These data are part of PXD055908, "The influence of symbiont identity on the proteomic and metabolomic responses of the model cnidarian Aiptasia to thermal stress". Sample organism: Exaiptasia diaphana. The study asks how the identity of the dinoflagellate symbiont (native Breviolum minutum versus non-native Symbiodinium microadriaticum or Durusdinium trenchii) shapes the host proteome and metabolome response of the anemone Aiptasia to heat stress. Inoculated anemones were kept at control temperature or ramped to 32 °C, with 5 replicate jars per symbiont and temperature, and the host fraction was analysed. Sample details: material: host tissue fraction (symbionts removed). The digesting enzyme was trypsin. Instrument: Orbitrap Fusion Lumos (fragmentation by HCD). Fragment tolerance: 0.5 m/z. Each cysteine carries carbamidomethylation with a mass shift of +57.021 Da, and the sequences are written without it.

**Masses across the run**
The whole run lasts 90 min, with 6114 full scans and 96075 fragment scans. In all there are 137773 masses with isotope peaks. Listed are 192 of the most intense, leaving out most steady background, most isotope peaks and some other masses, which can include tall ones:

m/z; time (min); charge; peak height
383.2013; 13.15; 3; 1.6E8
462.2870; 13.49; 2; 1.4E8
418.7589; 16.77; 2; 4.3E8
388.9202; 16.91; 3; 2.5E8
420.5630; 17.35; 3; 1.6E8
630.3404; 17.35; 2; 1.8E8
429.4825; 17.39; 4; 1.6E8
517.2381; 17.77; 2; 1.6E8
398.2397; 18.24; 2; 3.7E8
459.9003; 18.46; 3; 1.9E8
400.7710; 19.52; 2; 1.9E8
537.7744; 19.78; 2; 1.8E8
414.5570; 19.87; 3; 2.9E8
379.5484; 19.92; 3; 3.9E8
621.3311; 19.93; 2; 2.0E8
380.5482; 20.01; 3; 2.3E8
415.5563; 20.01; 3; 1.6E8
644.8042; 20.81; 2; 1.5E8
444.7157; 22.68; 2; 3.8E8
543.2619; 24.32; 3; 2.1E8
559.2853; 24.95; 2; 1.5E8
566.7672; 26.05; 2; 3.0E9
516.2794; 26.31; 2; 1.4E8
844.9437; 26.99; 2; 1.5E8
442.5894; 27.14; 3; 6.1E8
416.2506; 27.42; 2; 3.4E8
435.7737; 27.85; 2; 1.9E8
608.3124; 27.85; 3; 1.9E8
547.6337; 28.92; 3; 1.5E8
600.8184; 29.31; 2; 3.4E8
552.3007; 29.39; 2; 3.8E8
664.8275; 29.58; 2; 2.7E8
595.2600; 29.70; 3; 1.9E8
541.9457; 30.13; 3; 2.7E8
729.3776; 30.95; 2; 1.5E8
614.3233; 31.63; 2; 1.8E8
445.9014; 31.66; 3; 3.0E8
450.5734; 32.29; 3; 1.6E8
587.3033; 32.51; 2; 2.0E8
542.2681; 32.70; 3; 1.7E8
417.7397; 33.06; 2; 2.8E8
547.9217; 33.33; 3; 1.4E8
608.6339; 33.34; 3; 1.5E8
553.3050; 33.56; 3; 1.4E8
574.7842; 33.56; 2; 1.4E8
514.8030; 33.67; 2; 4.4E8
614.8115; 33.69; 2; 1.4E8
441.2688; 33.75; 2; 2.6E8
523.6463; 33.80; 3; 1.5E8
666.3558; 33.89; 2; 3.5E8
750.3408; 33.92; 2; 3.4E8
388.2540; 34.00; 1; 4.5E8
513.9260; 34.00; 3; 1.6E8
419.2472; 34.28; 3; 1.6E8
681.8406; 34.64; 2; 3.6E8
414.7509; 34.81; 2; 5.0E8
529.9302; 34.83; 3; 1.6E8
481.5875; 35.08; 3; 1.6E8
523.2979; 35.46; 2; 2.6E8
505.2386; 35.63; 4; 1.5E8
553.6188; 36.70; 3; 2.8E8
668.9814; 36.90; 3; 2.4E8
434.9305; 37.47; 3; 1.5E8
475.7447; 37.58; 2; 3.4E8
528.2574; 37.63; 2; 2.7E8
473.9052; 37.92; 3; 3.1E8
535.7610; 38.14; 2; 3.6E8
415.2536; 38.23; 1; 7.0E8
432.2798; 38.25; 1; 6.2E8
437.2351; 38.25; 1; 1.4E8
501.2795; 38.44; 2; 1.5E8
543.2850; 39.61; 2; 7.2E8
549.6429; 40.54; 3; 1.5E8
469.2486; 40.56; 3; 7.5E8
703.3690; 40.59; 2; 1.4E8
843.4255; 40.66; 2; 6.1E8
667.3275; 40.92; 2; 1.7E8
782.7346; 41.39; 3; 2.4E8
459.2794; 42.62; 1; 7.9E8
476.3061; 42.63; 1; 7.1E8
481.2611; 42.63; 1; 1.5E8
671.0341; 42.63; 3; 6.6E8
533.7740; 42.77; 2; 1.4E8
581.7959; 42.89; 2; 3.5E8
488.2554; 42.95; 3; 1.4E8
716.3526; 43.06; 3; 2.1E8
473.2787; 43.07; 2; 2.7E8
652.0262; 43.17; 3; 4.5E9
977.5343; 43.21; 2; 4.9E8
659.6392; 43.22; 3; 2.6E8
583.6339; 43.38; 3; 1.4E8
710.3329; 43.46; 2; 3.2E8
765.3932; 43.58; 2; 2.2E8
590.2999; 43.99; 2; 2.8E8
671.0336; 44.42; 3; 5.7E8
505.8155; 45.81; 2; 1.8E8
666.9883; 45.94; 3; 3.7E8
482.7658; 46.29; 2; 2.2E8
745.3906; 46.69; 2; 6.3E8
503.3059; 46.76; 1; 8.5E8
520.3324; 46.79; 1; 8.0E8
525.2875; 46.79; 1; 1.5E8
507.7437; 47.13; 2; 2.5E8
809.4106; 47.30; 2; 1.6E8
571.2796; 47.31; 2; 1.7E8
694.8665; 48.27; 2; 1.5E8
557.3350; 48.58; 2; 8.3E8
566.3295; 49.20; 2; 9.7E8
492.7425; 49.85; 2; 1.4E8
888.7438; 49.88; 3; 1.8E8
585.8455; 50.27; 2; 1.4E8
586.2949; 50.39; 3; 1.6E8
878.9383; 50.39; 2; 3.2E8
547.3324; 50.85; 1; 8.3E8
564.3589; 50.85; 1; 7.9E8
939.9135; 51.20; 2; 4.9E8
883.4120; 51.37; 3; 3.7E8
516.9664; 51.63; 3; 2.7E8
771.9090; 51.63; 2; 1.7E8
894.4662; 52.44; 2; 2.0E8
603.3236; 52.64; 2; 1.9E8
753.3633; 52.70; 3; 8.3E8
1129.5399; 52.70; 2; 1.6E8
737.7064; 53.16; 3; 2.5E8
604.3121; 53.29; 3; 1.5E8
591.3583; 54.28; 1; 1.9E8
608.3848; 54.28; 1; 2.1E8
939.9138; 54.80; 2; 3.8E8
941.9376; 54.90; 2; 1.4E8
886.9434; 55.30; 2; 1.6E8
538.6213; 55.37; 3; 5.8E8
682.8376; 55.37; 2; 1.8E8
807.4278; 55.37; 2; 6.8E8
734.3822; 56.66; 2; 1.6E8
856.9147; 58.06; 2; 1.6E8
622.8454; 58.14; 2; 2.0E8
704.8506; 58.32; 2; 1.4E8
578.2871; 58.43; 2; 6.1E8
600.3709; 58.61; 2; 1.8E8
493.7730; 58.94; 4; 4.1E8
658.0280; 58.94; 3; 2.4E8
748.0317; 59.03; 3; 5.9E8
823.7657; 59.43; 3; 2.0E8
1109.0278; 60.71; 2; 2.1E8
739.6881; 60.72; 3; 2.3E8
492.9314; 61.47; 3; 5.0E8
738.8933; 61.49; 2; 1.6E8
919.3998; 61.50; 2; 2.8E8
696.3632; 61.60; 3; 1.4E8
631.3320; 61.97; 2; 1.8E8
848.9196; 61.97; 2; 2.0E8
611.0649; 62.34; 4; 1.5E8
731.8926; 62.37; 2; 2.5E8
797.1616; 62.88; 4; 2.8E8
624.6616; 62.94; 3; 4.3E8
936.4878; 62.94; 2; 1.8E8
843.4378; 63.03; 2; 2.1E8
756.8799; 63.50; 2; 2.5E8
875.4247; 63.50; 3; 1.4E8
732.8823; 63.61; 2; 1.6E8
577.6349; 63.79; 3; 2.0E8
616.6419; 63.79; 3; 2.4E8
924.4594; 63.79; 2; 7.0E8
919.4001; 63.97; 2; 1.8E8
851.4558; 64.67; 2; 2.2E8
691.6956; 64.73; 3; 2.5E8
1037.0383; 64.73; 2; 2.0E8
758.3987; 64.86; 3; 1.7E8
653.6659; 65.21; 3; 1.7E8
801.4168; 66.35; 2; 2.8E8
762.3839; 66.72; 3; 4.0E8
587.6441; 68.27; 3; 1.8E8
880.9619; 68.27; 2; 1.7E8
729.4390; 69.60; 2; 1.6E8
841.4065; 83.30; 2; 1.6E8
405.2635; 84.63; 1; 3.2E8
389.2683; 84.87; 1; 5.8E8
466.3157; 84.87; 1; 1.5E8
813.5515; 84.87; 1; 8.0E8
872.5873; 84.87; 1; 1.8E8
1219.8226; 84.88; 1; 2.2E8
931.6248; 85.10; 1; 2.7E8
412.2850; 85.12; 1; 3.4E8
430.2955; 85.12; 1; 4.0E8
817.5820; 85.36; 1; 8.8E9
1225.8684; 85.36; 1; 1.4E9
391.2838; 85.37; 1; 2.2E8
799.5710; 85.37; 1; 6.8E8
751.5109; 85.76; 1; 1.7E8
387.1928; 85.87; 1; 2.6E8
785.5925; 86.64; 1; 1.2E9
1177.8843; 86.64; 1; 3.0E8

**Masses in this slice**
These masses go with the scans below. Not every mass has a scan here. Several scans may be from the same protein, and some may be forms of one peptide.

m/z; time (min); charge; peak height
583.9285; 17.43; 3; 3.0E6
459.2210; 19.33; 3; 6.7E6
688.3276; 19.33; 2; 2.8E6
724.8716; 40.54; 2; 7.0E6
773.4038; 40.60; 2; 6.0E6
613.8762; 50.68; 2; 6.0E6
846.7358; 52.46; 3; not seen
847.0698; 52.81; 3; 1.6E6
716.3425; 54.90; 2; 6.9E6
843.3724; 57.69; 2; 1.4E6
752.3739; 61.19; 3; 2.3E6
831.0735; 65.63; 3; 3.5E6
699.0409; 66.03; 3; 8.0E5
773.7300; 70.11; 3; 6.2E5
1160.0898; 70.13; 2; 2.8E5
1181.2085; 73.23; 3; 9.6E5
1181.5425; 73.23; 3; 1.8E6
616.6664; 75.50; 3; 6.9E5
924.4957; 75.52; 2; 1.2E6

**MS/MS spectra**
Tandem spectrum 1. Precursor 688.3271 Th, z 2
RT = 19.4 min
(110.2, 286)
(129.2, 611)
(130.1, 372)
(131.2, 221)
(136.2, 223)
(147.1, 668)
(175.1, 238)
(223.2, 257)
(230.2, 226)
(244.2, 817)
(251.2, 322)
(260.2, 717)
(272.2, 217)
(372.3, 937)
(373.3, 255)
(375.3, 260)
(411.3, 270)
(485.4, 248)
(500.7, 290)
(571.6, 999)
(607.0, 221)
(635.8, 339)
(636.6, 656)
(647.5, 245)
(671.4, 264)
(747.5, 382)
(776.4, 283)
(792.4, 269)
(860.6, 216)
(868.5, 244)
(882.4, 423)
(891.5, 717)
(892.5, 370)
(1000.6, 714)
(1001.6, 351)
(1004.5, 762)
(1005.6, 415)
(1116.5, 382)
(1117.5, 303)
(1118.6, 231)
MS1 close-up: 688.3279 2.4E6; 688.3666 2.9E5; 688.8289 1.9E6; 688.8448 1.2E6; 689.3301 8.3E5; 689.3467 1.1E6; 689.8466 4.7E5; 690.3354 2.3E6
Interpretation: YAHLDEGSQDIK, very strong
Peak identities:
(110.2, 286) imm H
(129.2, 611) y1-H2O
(130.1, 372) ?
(131.2, 221) ?
(136.2, 223) ?
(147.1, 668) y1
(175.1, 238) ?
(223.2, 257) ?
(230.2, 226) ?
(244.2, 817) ?
(251.2, 322) ?
(260.2, 717) y2
(272.2, 217) ?
(372.3, 937) b3
(373.3, 255) b3 isotope
(375.3, 260) y3
(411.3, 270) ?
(485.4, 248) b4 or y4-H2O
(500.7, 290) ?
(571.6, 999) y10++
(607.0, 221) y11++
(635.8, 339) ?
(636.6, 656) ?
(647.5, 245) y6
(671.4, 264) ?
(747.5, 382) ?
(776.4, 283) y7
(792.4, 269) ?
(860.6, 216) ?
(868.5, 244) ?
(882.4, 423) ?
(891.5, 717) y8
(892.5, 370) y8 isotope
(1000.6, 714) ?
(1001.6, 351) ?
(1004.5, 762) y9
(1005.6, 415) y9 isotope
(1116.5, 382) b10
(1117.5, 303) b10 isotope
(1118.6, 231) ?

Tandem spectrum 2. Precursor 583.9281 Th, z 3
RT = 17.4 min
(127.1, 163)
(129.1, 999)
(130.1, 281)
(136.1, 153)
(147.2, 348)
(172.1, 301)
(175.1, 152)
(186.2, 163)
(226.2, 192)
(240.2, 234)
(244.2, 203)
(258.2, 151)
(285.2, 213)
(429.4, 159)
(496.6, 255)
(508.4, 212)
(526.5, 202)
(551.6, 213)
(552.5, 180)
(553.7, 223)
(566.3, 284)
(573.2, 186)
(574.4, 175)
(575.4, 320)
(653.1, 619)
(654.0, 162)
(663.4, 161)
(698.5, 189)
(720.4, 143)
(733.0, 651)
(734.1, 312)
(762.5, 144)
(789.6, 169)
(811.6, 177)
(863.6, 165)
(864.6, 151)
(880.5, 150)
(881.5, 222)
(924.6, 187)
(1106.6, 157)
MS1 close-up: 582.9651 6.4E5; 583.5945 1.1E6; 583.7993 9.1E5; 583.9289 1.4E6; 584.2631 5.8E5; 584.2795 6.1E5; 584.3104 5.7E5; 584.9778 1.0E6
Interpretation: GNLCCEATEREPNAK selected as M+1, very strong
Peak identities:
(127.1, 163) ?
(129.1, 999) y1-H2O
(130.1, 281) ?
(136.1, 153) ?
(147.2, 348) y1
(172.1, 301) b2
(175.1, 152) ?
(186.2, 163) ?
(226.2, 192) ?
(240.2, 234) ?
(244.2, 203) ?
(258.2, 151) ?
(285.2, 213) b3
(429.4, 159) y4
(496.6, 255) ?
(508.4, 212) y9++
(526.5, 202) ?
(551.6, 213) ?
(552.5, 180) ?
(553.7, 223) ?
(566.3, 284) ?
(573.2, 186) y10++
(574.4, 175) ?
(575.4, 320) ?
(653.1, 619) y11++
(654.0, 162) ?
(663.4, 161) ?
(698.5, 189) ?
(720.4, 143) ?
(733.0, 651) y12++
(734.1, 312) ?
(762.5, 144) ?
(789.6, 169) y13++
(811.6, 177) ?
(863.6, 165) ?
(864.6, 151) ?
(880.5, 150) ?
(881.5, 222) ?
(924.6, 187) ?
(1106.6, 157) ?

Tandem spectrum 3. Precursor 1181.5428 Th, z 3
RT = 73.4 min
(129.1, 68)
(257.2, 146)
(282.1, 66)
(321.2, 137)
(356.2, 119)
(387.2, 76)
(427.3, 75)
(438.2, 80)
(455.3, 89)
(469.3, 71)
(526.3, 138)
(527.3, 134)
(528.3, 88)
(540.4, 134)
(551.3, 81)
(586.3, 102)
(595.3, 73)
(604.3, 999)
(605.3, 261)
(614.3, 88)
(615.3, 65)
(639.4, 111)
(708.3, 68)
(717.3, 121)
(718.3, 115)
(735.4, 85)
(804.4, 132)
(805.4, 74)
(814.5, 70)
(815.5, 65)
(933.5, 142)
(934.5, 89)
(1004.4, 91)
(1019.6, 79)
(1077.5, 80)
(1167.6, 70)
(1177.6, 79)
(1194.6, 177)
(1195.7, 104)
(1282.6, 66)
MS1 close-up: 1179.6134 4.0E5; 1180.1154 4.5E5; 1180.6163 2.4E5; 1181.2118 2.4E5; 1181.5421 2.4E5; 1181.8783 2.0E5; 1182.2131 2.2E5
Interpretation: GAQVVALPECFNSPYGTSYFADYAESIPGESSK selected as M+1, strong
Peak identities:
(129.1, 68) ?
(257.2, 146) b3
(282.1, 66) ?
(321.2, 137) y3
(356.2, 119) b4
(387.2, 76) ?
(427.3, 75) a5
(438.2, 80) b5-NH3
(455.3, 89) b5
(469.3, 71) ?
(526.3, 138) b6
(527.3, 134) ?
(528.3, 88) ?
(540.4, 134) ?
(551.3, 81) ?
(586.3, 102) y6-H2O
(595.3, 73) ?
(604.3, 999) y6
(605.3, 261) y6 isotope
(614.3, 88) ?
(615.3, 65) ?
(639.4, 111) b7
(708.3, 68) ?
(717.3, 121) y7
(718.3, 115) ?
(735.4, 85) ?
(804.4, 132) y8
(805.4, 74) y8 isotope
(814.5, 70) ?
(815.5, 65) ?
(933.5, 142) y9
(934.5, 89) y9 isotope
(1004.4, 91) y10
(1019.6, 79) ?
(1077.5, 80) ?
(1167.6, 70) y11
(1177.6, 79) ?
(1194.6, 177) ?
(1195.7, 104) ?
(1282.6, 66) y12

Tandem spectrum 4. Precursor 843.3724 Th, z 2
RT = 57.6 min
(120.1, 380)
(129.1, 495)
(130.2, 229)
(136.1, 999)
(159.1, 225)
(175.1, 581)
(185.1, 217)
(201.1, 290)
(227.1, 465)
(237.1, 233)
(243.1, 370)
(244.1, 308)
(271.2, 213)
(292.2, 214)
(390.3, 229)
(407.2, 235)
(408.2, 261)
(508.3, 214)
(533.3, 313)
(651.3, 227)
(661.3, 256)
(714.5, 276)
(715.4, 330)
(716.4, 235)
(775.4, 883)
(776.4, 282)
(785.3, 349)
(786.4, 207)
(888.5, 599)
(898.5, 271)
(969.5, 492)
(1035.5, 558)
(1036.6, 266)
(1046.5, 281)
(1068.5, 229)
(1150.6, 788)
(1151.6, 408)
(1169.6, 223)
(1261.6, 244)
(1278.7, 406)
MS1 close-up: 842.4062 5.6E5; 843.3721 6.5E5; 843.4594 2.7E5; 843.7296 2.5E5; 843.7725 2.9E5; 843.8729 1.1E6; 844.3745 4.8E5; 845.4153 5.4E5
Interpretation: [+42.0106]-TTYQDFINQNEDR, very strong
Peak identities:
(120.1, 380) imm F
(129.1, 495) ?
(130.2, 229) ?
(136.1, 999) imm Y
(159.1, 225) ?
(175.1, 581) y1
(185.1, 217) ?
(201.1, 290) ?
(227.1, 465) b2-H2O
(237.1, 233) ?
(243.1, 370) ?
(244.1, 308) ?
(271.2, 213) ?
(292.2, 214) ?
(390.3, 229) b3-H2O
(407.2, 235) ?
(408.2, 261) b3
(508.3, 214) a4
(533.3, 313) y4
(651.3, 227) b5
(661.3, 256) y5
(714.5, 276) ?
(715.4, 330) ?
(716.4, 235) ?
(775.4, 883) y6
(776.4, 282) y6 isotope
(785.3, 349) ?
(786.4, 207) ?
(888.5, 599) y7
(898.5, 271) ?
(969.5, 492) ?
(1035.5, 558) y8
(1036.6, 266) y8 isotope
(1046.5, 281) ?
(1068.5, 229) ?
(1150.6, 788) y9
(1151.6, 408) y9 isotope
(1169.6, 223) ?
(1261.6, 244) y10-NH3
(1278.7, 406) y10

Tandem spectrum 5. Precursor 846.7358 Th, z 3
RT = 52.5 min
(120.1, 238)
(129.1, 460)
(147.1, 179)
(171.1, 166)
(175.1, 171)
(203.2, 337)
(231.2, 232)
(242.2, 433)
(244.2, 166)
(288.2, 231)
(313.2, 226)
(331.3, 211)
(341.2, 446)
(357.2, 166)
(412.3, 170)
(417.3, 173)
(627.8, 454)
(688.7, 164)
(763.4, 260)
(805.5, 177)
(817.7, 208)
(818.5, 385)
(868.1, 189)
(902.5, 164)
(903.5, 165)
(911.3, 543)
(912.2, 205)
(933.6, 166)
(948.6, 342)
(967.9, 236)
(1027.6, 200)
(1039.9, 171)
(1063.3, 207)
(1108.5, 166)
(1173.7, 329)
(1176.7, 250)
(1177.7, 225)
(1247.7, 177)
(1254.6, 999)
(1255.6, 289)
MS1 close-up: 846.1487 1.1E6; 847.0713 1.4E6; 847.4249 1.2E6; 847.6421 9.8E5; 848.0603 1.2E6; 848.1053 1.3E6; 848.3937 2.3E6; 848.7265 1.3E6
Interpretation: TEDDGSISVSGDQAGADKFQIELR, very strong
Peak identities:
(120.1, 238) imm F
(129.1, 460) ?
(147.1, 179) ?
(171.1, 166) ?
(175.1, 171) y1
(203.2, 337) a2
(231.2, 232) b2
(242.2, 433) ?
(244.2, 166) ?
(288.2, 231) y2
(313.2, 226) ?
(331.3, 211) ?
(341.2, 446) ?
(357.2, 166) ?
(412.3, 170) ?
(417.3, 173) y3
(627.8, 454) ?
(688.7, 164) y12++
(763.4, 260) ?
(805.5, 177) y6
(817.7, 208) y15++
(818.5, 385) ?
(868.1, 189) ?
(902.5, 164) ?
(903.5, 165) ?
(911.3, 543) y17++
(912.2, 205) ?
(933.6, 166) y7
(948.6, 342) ?
(967.9, 236) y18++
(1027.6, 200) ?
(1039.9, 171) y20++
(1063.3, 207) ?
(1108.5, 166) ?
(1173.7, 329) b23-H2O++
(1176.7, 250) y10
(1177.7, 225) y10 isotope
(1247.7, 177) y11
(1254.6, 999) ?
(1255.6, 289) ?

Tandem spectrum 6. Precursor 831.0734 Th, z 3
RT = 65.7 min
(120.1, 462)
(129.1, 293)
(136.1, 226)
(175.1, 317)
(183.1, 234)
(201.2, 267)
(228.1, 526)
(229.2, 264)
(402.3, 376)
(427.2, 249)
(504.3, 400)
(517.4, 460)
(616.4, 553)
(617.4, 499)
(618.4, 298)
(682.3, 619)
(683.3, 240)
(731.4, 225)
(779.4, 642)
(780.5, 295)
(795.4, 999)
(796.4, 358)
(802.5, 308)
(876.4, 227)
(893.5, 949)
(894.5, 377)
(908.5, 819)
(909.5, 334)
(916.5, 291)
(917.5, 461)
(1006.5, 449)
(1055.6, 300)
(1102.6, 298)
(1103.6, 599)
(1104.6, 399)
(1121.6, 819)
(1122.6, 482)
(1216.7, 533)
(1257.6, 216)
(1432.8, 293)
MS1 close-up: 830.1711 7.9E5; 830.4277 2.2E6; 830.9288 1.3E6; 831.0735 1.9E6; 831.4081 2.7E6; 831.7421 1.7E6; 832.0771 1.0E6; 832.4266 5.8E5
Interpretation: ADHTEQIIFSDIDLNYVDQVR, very strong
Peak identities:
(120.1, 462) imm F
(129.1, 293) ?
(136.1, 226) imm Y
(175.1, 317) y1
(183.1, 234) ?
(201.2, 267) ?
(228.1, 526) ?
(229.2, 264) ?
(402.3, 376) y3
(427.2, 249) ?
(504.3, 400) ?
(517.4, 460) y4
(616.4, 553) y5
(617.4, 499) ?
(618.4, 298) ?
(682.3, 619) b6
(683.3, 240) b6 isotope
(731.4, 225) ?
(779.4, 642) y6
(780.5, 295) y6 isotope
(795.4, 999) b7
(796.4, 358) b7 isotope
(802.5, 308) ?
(876.4, 227) y7-NH3
(893.5, 949) y7
(894.5, 377) y7 isotope
(908.5, 819) b8
(909.5, 334) b8 isotope
(916.5, 291) ?
(917.5, 461) ?
(1006.5, 449) y8
(1055.6, 300) b9
(1102.6, 298) ?
(1103.6, 599) ?
(1104.6, 399) ?
(1121.6, 819) y9
(1122.6, 482) y9 isotope
(1216.7, 533) ?
(1257.6, 216) b11
(1432.8, 293) ?

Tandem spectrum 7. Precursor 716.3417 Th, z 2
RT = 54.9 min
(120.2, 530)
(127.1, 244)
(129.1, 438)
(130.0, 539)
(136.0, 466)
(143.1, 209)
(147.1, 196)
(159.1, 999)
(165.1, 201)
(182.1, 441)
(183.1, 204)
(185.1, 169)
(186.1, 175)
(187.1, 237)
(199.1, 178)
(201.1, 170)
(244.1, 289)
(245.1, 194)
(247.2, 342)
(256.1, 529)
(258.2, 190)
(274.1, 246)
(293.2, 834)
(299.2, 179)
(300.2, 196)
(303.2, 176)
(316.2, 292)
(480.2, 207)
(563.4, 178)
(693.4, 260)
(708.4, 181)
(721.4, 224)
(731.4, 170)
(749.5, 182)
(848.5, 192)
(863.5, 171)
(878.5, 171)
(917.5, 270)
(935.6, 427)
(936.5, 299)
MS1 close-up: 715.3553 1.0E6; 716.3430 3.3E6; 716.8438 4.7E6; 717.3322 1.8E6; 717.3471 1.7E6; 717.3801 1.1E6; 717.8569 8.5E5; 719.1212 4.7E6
Interpretation: GSEVGKYTLWEY, strong
Peak identities:
(120.2, 530) ?
(127.1, 244) b2-H2O
(129.1, 438) ?
(130.0, 539) ?
(136.0, 466) imm Y
(143.1, 209) ?
(147.1, 196) ?
(159.1, 999) imm W
(165.1, 201) ?
(182.1, 441) y1
(183.1, 204) ?
(185.1, 169) ?
(186.1, 175) ?
(187.1, 237) ?
(199.1, 178) ?
(201.1, 170) ?
(244.1, 289) ?
(245.1, 194) ?
(247.2, 342) ?
(256.1, 529) b3-H2O
(258.2, 190) ?
(274.1, 246) b3
(293.2, 834) ?
(299.2, 179) ?
(300.2, 196) ?
(303.2, 176) ?
(316.2, 292) ?
(480.2, 207) ?
(563.4, 178) ?
(693.4, 260) y5-H2O or a7
(708.4, 181) ?
(721.4, 224) b7
(731.4, 170) ?
(749.5, 182) ?
(848.5, 192) ?
(863.5, 171) ?
(878.5, 171) ?
(917.5, 270) b9-H2O
(935.6, 427) b9
(936.5, 299) b9 isotope

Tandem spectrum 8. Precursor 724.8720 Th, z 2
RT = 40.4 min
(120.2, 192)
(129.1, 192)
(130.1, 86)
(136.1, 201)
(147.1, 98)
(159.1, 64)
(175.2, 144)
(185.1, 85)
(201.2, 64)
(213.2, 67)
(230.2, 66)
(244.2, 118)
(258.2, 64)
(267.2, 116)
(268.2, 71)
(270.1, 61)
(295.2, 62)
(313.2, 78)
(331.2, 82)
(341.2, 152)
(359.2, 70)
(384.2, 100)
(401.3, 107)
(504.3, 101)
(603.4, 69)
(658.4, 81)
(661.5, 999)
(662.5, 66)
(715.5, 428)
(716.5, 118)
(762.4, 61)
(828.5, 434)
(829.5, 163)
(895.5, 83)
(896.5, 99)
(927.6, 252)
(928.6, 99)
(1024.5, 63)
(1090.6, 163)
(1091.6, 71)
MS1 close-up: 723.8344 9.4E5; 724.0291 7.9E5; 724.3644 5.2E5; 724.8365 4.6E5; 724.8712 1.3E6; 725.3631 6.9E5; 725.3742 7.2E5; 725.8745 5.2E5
Interpretation: ETGAYVIGGSIPER, very strong
Peak identities:
(120.2, 192) ?
(129.1, 192) ?
(130.1, 86) ?
(136.1, 201) imm Y
(147.1, 98) ?
(159.1, 64) ?
(175.2, 144) y1
(185.1, 85) ?
(201.2, 64) ?
(213.2, 67) b2-H2O
(230.2, 66) ?
(244.2, 118) ?
(258.2, 64) ?
(267.2, 116) ?
(268.2, 71) ?
(270.1, 61) b3-H2O
(295.2, 62) ?
(313.2, 78) ?
(331.2, 82) a4
(341.2, 152) b4-H2O
(359.2, 70) b4
(384.2, 100) y3-NH3
(401.3, 107) y3
(504.3, 101) b5-H2O
(603.4, 69) b6-H2O
(658.4, 81) y6
(661.5, 999) ?
(662.5, 66) ?
(715.5, 428) y7
(716.5, 118) y7 isotope
(762.4, 61) ?
(828.5, 434) y8
(829.5, 163) y8 isotope
(895.5, 83) ?
(896.5, 99) ?
(927.6, 252) y9
(928.6, 99) y9 isotope
(1024.5, 63) ?
(1090.6, 163) y10
(1091.6, 71) y10 isotope

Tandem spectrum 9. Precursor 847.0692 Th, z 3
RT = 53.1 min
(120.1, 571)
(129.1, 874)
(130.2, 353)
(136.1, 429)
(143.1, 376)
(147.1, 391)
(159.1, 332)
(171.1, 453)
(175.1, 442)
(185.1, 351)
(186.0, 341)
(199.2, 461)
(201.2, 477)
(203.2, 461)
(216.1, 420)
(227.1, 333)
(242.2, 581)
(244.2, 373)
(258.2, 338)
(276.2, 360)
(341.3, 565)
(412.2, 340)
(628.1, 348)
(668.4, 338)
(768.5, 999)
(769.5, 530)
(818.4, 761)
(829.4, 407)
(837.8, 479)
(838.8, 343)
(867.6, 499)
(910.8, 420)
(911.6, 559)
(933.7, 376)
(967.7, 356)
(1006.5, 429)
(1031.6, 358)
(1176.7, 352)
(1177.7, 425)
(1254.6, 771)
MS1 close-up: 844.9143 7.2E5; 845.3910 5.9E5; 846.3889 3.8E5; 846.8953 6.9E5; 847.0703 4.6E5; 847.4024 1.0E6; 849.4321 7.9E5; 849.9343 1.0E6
Interpretation: TEDDGSISVSGDQAGADKFQIELR selected as M+1, strong
Peak identities:
(120.1, 571) imm F
(129.1, 874) ?
(130.2, 353) ?
(136.1, 429) ?
(143.1, 376) ?
(147.1, 391) ?
(159.1, 332) ?
(171.1, 453) ?
(175.1, 442) y1
(185.1, 351) ?
(186.0, 341) ?
(199.2, 461) ?
(201.2, 477) ?
(203.2, 461) a2
(216.1, 420) ?
(227.1, 333) ?
(242.2, 581) ?
(244.2, 373) ?
(258.2, 338) ?
(276.2, 360) ?
(341.3, 565) ?
(412.2, 340) ?
(628.1, 348) ?
(668.4, 338) ?
(768.5, 999) ?
(769.5, 530) ?
(818.4, 761) y15++
(829.4, 407) ?
(837.8, 479) ?
(838.8, 343) ?
(867.6, 499) y16++ or b18++
(910.8, 420) y17++
(911.6, 559) ?
(933.7, 376) y7
(967.7, 356) y18++
(1006.5, 429) ?
(1031.6, 358) ?
(1176.7, 352) y10
(1177.7, 425) ?
(1254.6, 771) ?

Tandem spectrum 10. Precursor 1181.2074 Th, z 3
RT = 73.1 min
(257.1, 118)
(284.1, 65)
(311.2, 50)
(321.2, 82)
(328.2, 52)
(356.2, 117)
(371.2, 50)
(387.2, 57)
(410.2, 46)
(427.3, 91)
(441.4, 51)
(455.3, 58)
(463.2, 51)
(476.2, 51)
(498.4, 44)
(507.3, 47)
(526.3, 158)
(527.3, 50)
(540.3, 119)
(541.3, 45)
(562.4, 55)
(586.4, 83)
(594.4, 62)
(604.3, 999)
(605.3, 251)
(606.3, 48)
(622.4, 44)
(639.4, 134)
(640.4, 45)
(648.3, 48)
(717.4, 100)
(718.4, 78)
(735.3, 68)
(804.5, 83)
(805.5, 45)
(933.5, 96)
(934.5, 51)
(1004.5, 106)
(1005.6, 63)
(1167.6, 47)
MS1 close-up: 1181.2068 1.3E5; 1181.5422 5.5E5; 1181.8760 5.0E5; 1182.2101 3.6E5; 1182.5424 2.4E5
Interpretation: GAQVVALPECFNSPYGTSYFADYAESIPGESSK, strong
Peak identities:
(257.1, 118) b3
(284.1, 65) ?
(311.2, 50) ?
(321.2, 82) y3
(328.2, 52) a4
(356.2, 117) b4
(371.2, 50) ?
(387.2, 57) ?
(410.2, 46) ?
(427.3, 91) a5
(441.4, 51) ?
(455.3, 58) b5
(463.2, 51) ?
(476.2, 51) ?
(498.4, 44) a6
(507.3, 47) y5
(526.3, 158) b6
(527.3, 50) b6 isotope
(540.3, 119) ?
(541.3, 45) ?
(562.4, 55) ?
(586.4, 83) y6-H2O
(594.4, 62) ?
(604.3, 999) y6
(605.3, 251) y6 isotope
(606.3, 48) ?
(622.4, 44) b7-NH3
(639.4, 134) b7
(640.4, 45) b7 isotope
(648.3, 48) ?
(717.4, 100) y7
(718.4, 78) ?
(735.3, 68) ?
(804.5, 83) y8
(805.5, 45) y8 isotope
(933.5, 96) y9
(934.5, 51) y9 isotope
(1004.5, 106) y10
(1005.6, 63) y10 isotope
(1167.6, 47) y11

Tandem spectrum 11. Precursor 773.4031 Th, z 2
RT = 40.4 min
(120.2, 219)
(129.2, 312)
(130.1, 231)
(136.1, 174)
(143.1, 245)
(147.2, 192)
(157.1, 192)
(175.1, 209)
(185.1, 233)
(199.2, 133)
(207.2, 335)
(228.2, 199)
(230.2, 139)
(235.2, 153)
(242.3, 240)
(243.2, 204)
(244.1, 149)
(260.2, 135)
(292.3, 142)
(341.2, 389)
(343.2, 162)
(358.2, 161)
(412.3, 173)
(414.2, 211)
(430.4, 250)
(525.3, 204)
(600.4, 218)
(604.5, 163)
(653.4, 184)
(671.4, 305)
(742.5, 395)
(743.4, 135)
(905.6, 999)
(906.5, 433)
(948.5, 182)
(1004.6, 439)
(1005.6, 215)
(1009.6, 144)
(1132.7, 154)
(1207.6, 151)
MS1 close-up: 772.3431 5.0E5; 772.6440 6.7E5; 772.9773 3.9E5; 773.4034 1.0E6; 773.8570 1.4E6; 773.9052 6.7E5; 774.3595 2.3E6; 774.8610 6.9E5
Interpretation: ALDNQVYAAAVSPAR, very strong
Peak identities:
(120.2, 219) ?
(129.2, 312) ?
(130.1, 231) ?
(136.1, 174) imm Y
(143.1, 245) ?
(147.2, 192) ?
(157.1, 192) y1-H2O or a2
(175.1, 209) y1
(185.1, 233) b2
(199.2, 133) ?
(207.2, 335) ?
(228.2, 199) y2-H2O
(230.2, 139) ?
(235.2, 153) ?
(242.3, 240) ?
(243.2, 204) ?
(244.1, 149) ?
(260.2, 135) ?
(292.3, 142) ?
(341.2, 389) ?
(343.2, 162) y3
(358.2, 161) ?
(412.3, 173) y4-H2O
(414.2, 211) b4
(430.4, 250) y4
(525.3, 204) b5-NH3
(600.4, 218) y6
(604.5, 163) ?
(653.4, 184) y7-H2O
(671.4, 305) y7
(742.5, 395) y8
(743.4, 135) y8 isotope
(905.6, 999) y9
(906.5, 433) y9 isotope
(948.5, 182) ?
(1004.6, 439) y10
(1005.6, 215) y10 isotope
(1009.6, 144) ?
(1132.7, 154) y11
(1207.6, 151) ?

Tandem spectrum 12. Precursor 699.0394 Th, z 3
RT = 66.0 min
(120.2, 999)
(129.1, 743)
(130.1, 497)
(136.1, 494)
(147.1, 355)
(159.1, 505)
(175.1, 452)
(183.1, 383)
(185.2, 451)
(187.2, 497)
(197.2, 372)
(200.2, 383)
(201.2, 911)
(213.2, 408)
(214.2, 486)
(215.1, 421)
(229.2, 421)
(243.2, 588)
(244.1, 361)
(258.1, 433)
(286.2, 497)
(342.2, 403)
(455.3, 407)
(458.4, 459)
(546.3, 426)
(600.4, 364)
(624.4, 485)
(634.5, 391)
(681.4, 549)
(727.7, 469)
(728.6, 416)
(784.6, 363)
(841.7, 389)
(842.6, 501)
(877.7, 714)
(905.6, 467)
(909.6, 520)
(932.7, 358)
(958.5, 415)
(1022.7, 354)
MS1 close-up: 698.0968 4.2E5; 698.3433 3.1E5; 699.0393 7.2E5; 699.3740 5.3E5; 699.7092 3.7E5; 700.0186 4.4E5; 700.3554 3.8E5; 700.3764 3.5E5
Interpretation: VNQADISDTELFQVIFKK, very strong
Peak identities:
(120.2, 999) imm F
(129.1, 743) y1-H2O
(130.1, 497) ?
(136.1, 494) ?
(147.1, 355) y1
(159.1, 505) ?
(175.1, 452) ?
(183.1, 383) ?
(185.2, 451) ?
(187.2, 497) ?
(197.2, 372) ?
(200.2, 383) ?
(201.2, 911) ?
(213.2, 408) ?
(214.2, 486) b2
(215.1, 421) ?
(229.2, 421) ?
(243.2, 588) ?
(244.1, 361) ?
(258.1, 433) ?
(286.2, 497) ?
(342.2, 403) b3
(455.3, 407) ?
(458.4, 459) ?
(546.3, 426) ?
(600.4, 364) ?
(624.4, 485) ?
(634.5, 391) y5
(681.4, 549) ?
(727.7, 469) y12++
(728.6, 416) ?
(784.6, 363) y13++
(841.7, 389) ?
(842.6, 501) ?
(877.7, 714) y15++
(905.6, 467) ?
(909.6, 520) y7
(932.7, 358) ?
(958.5, 415) ?
(1022.7, 354) y8

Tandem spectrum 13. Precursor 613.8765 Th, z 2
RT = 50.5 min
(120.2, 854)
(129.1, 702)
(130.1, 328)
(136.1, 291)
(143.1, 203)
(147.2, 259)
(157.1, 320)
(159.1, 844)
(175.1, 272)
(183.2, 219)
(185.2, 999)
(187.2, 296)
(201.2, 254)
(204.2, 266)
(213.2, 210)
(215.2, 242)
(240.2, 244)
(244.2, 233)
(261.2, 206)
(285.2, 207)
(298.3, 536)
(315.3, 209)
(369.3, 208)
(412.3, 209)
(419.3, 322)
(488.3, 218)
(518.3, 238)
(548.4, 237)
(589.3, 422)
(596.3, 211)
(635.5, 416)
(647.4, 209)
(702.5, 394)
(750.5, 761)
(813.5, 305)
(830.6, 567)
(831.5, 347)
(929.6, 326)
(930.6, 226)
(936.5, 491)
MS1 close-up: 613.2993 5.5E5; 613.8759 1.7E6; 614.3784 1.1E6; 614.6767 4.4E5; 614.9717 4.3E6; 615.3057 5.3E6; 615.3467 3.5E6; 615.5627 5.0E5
Interpretation: LALVQLAVSANK, very strong
Peak identities:
(120.2, 854) ?
(129.1, 702) y1-H2O
(130.1, 328) ?
(136.1, 291) ?
(143.1, 203) ?
(147.2, 259) y1
(157.1, 320) a2
(159.1, 844) ?
(175.1, 272) ?
(183.2, 219) ?
(185.2, 999) b2
(187.2, 296) ?
(201.2, 254) ?
(204.2, 266) ?
(213.2, 210) ?
(215.2, 242) ?
(240.2, 244) ?
(244.2, 233) y2-NH3
(261.2, 206) y2
(285.2, 207) ?
(298.3, 536) b3
(315.3, 209) y3-NH3
(369.3, 208) a4
(412.3, 209) ?
(419.3, 322) y4
(488.3, 218) ?
(518.3, 238) y5
(548.4, 237) y11-H2O++
(589.3, 422) y6
(596.3, 211) ?
(635.5, 416) ?
(647.4, 209) ?
(702.5, 394) y7
(750.5, 761) ?
(813.5, 305) ?
(830.6, 567) y8
(831.5, 347) y8 isotope
(929.6, 326) y9
(930.6, 226) y9 isotope
(936.5, 491) ?

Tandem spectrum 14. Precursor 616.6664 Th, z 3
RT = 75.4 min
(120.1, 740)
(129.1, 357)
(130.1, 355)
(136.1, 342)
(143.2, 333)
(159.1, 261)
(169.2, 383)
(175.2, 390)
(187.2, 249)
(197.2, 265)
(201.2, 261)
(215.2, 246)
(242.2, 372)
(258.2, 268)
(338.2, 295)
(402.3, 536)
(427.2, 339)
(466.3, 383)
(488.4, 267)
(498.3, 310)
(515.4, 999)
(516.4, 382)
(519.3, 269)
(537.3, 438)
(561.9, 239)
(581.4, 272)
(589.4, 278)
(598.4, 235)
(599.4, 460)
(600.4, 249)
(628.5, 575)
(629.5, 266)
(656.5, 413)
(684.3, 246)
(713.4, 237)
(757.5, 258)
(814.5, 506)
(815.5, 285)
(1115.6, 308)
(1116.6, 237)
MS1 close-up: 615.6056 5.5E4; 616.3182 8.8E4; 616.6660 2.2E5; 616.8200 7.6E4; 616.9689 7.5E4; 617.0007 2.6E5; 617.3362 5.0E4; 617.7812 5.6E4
Interpretation: [-17.0265]-QLIQAPVDDAGEILQVR, very strong
Peak identities:
(120.1, 740) ?
(129.1, 357) ?
(130.1, 355) ?
(136.1, 342) ?
(143.2, 333) ?
(159.1, 261) ?
(169.2, 383) ?
(175.2, 390) y1
(187.2, 249) ?
(197.2, 265) a2
(201.2, 261) ?
(215.2, 246) ?
(242.2, 372) ?
(258.2, 268) y4++
(338.2, 295) b3
(402.3, 536) y3
(427.2, 339) ?
(466.3, 383) b4
(488.4, 267) ?
(498.3, 310) y4-NH3
(515.4, 999) y4
(516.4, 382) y4 isotope
(519.3, 269) b5-H2O
(537.3, 438) b5
(561.9, 239) ?
(581.4, 272) ?
(589.4, 278) ?
(598.4, 235) ?
(599.4, 460) ?
(600.4, 249) ?
(628.5, 575) y5
(629.5, 266) y5 isotope
(656.5, 413) y12++
(684.3, 246) ?
(713.4, 237) ?
(757.5, 258) y6
(814.5, 506) y7
(815.5, 285) y7 isotope
(1115.6, 308) y10
(1116.6, 237) y10 isotope

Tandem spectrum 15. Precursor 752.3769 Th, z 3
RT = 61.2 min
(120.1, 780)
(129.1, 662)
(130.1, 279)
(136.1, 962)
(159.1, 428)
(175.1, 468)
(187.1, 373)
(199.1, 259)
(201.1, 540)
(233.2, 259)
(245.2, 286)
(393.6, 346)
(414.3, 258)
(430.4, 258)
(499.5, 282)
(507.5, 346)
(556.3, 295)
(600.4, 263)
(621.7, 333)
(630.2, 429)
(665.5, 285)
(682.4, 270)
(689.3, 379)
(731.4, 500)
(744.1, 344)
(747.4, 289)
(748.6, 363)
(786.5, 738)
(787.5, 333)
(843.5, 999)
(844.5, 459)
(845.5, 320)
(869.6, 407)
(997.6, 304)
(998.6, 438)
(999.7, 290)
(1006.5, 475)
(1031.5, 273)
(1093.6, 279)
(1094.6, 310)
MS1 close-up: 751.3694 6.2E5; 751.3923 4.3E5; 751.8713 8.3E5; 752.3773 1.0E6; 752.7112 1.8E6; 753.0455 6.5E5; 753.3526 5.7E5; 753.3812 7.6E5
Interpretation: DADGKLFNTSLSYGPSGDLLGK, strong
Peak identities:
(120.1, 780) imm F
(129.1, 662) y1-H2O
(130.1, 279) ?
(136.1, 962) imm Y
(159.1, 428) a2
(175.1, 468) ?
(187.1, 373) b2
(199.1, 259) ?
(201.1, 540) ?
(233.2, 259) ?
(245.2, 286) ?
(393.6, 346) ?
(414.3, 258) ?
(430.4, 258) y4
(499.5, 282) ?
(507.5, 346) ?
(556.3, 295) ?
(600.4, 263) b6
(621.7, 333) ?
(630.2, 429) ?
(665.5, 285) ?
(682.4, 270) ?
(689.3, 379) y7
(731.4, 500) ?
(744.1, 344) ?
(747.4, 289) b7
(748.6, 363) ?
(786.5, 738) y8
(787.5, 333) y8 isotope
(843.5, 999) y9
(844.5, 459) y9 isotope
(845.5, 320) ?
(869.6, 407) ?
(997.6, 304) ?
(998.6, 438) ?
(999.7, 290) ?
(1006.5, 475) y10
(1031.5, 273) b10-H2O
(1093.6, 279) y11
(1094.6, 310) ?

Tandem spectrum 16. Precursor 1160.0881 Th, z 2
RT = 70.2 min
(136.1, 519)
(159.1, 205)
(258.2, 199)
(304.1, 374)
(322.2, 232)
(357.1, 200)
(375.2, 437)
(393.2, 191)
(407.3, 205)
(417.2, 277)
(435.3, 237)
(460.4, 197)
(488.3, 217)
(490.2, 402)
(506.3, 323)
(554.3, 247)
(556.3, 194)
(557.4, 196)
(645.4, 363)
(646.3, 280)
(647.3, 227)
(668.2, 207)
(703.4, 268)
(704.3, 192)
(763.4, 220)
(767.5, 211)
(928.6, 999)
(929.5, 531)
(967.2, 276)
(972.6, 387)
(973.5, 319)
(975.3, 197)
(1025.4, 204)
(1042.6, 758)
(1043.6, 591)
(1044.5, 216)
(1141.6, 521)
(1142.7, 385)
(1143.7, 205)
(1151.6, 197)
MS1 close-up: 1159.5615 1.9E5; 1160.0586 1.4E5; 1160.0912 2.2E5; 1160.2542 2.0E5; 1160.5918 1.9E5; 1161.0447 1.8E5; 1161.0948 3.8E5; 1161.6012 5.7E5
Interpretation: ASYIAWANSTIVNPWGNVVEK, very strong
Peak identities:
(136.1, 519) imm Y
(159.1, 205) ?
(258.2, 199) y2-H2O
(304.1, 374) b3-H2O
(322.2, 232) b3
(357.1, 200) ?
(375.2, 437) y3
(393.2, 191) ?
(407.3, 205) a4
(417.2, 277) b4-H2O
(435.3, 237) b4
(460.4, 197) ?
(488.3, 217) b5-H2O
(490.2, 402) ?
(506.3, 323) b5
(554.3, 247) ?
(556.3, 194) ?
(557.4, 196) ?
(645.4, 363) y6
(646.3, 280) ?
(647.3, 227) ?
(668.2, 207) ?
(703.4, 268) ?
(704.3, 192) ?
(763.4, 220) b7
(767.5, 211) ?
(928.6, 999) y8
(929.5, 531) y8 isotope
(967.2, 276) ?
(972.6, 387) ?
(973.5, 319) ?
(975.3, 197) ?
(1025.4, 204) ?
(1042.6, 758) y9
(1043.6, 591) y9 isotope
(1044.5, 216) ?
(1141.6, 521) y10
(1142.7, 385) y10 isotope
(1143.7, 205) ?
(1151.6, 197) ?

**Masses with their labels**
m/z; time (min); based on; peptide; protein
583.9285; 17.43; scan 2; GNLCCEATEREPNAK selected as M+1; Fascin (A0A913XDN7)
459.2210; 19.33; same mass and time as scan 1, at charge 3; YAHLDEGSQDIK; Fascin (A0A913XDN7)
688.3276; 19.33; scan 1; YAHLDEGSQDIK; Fascin (A0A913XDN7)
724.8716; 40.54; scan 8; ETGAYVIGGSIPER; omega-amidase (A0A913WRT9)
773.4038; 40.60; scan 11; ALDNQVYAAAVSPAR; omega-amidase (A0A913WRT9)
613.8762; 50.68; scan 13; LALVQLAVSANK; omega-amidase (A0A913WRT9)
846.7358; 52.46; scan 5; TEDDGSISVSGDQAGADKFQIELR; Fascin (A0A913XDN7)
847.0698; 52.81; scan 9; TEDDGSISVSGDQAGADKFQIELR selected as M+1; Fascin (A0A913XDN7)
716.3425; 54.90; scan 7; GSEVGKYTLWEY; Fascin (A0A913XDN7)
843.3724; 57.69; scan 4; [+42.0106]-TTYQDFINQNEDR; Protein transport protein SEC23 (A0A913WVR7)
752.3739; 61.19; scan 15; DADGKLFNTSLSYGPSGDLLGK; omega-amidase (A0A913WRT9)
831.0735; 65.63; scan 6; ADHTEQIIFSDIDLNYVDQVR; omega-amidase (A0A913WRT9)
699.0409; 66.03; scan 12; VNQADISDTELFQVIFKK; Fascin (A0A913XDN7)
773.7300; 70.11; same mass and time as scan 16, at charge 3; ASYIAWANSTIVNPWGNVVEK; omega-amidase (A0A913WRT9)
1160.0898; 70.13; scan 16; ASYIAWANSTIVNPWGNVVEK; omega-amidase (A0A913WRT9)
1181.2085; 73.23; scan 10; GAQVVALPECFNSPYGTSYFADYAESIPGESSK; omega-amidase (A0A913WRT9)
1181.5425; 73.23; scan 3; GAQVVALPECFNSPYGTSYFADYAESIPGESSK selected as M+1; omega-amidase (A0A913WRT9)
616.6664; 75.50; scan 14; [-17.0265]-QLIQAPVDDAGEILQVR; Protein transport protein SEC23 (A0A913WVR7)
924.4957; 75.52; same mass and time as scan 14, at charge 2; [-17.0265]-QLIQAPVDDAGEILQVR; Protein transport protein SEC23 (A0A913WVR7)

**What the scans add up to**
- Scans 1, 2, 5, 7, 9 and 12: 5 peptides of Fascin (A0A913XDN7). These scans cover residues 67-81, 140-151, 268-285, 419-442 and 469-480 of its 480 residues.
- Scans 3, 6, 8, 10, 11, 13, 15 and 16: 7 peptides of omega-amidase (A0A913WRT9). These scans cover residues 7-18, 36-68, 76-111, 198-212 and 216-257 of its 277 residues.
- Scans 4 and 14: 2 peptides of Protein transport protein SEC23 (A0A913WVR7). These scans cover residues 2-14 and 685-701 of its 768 residues.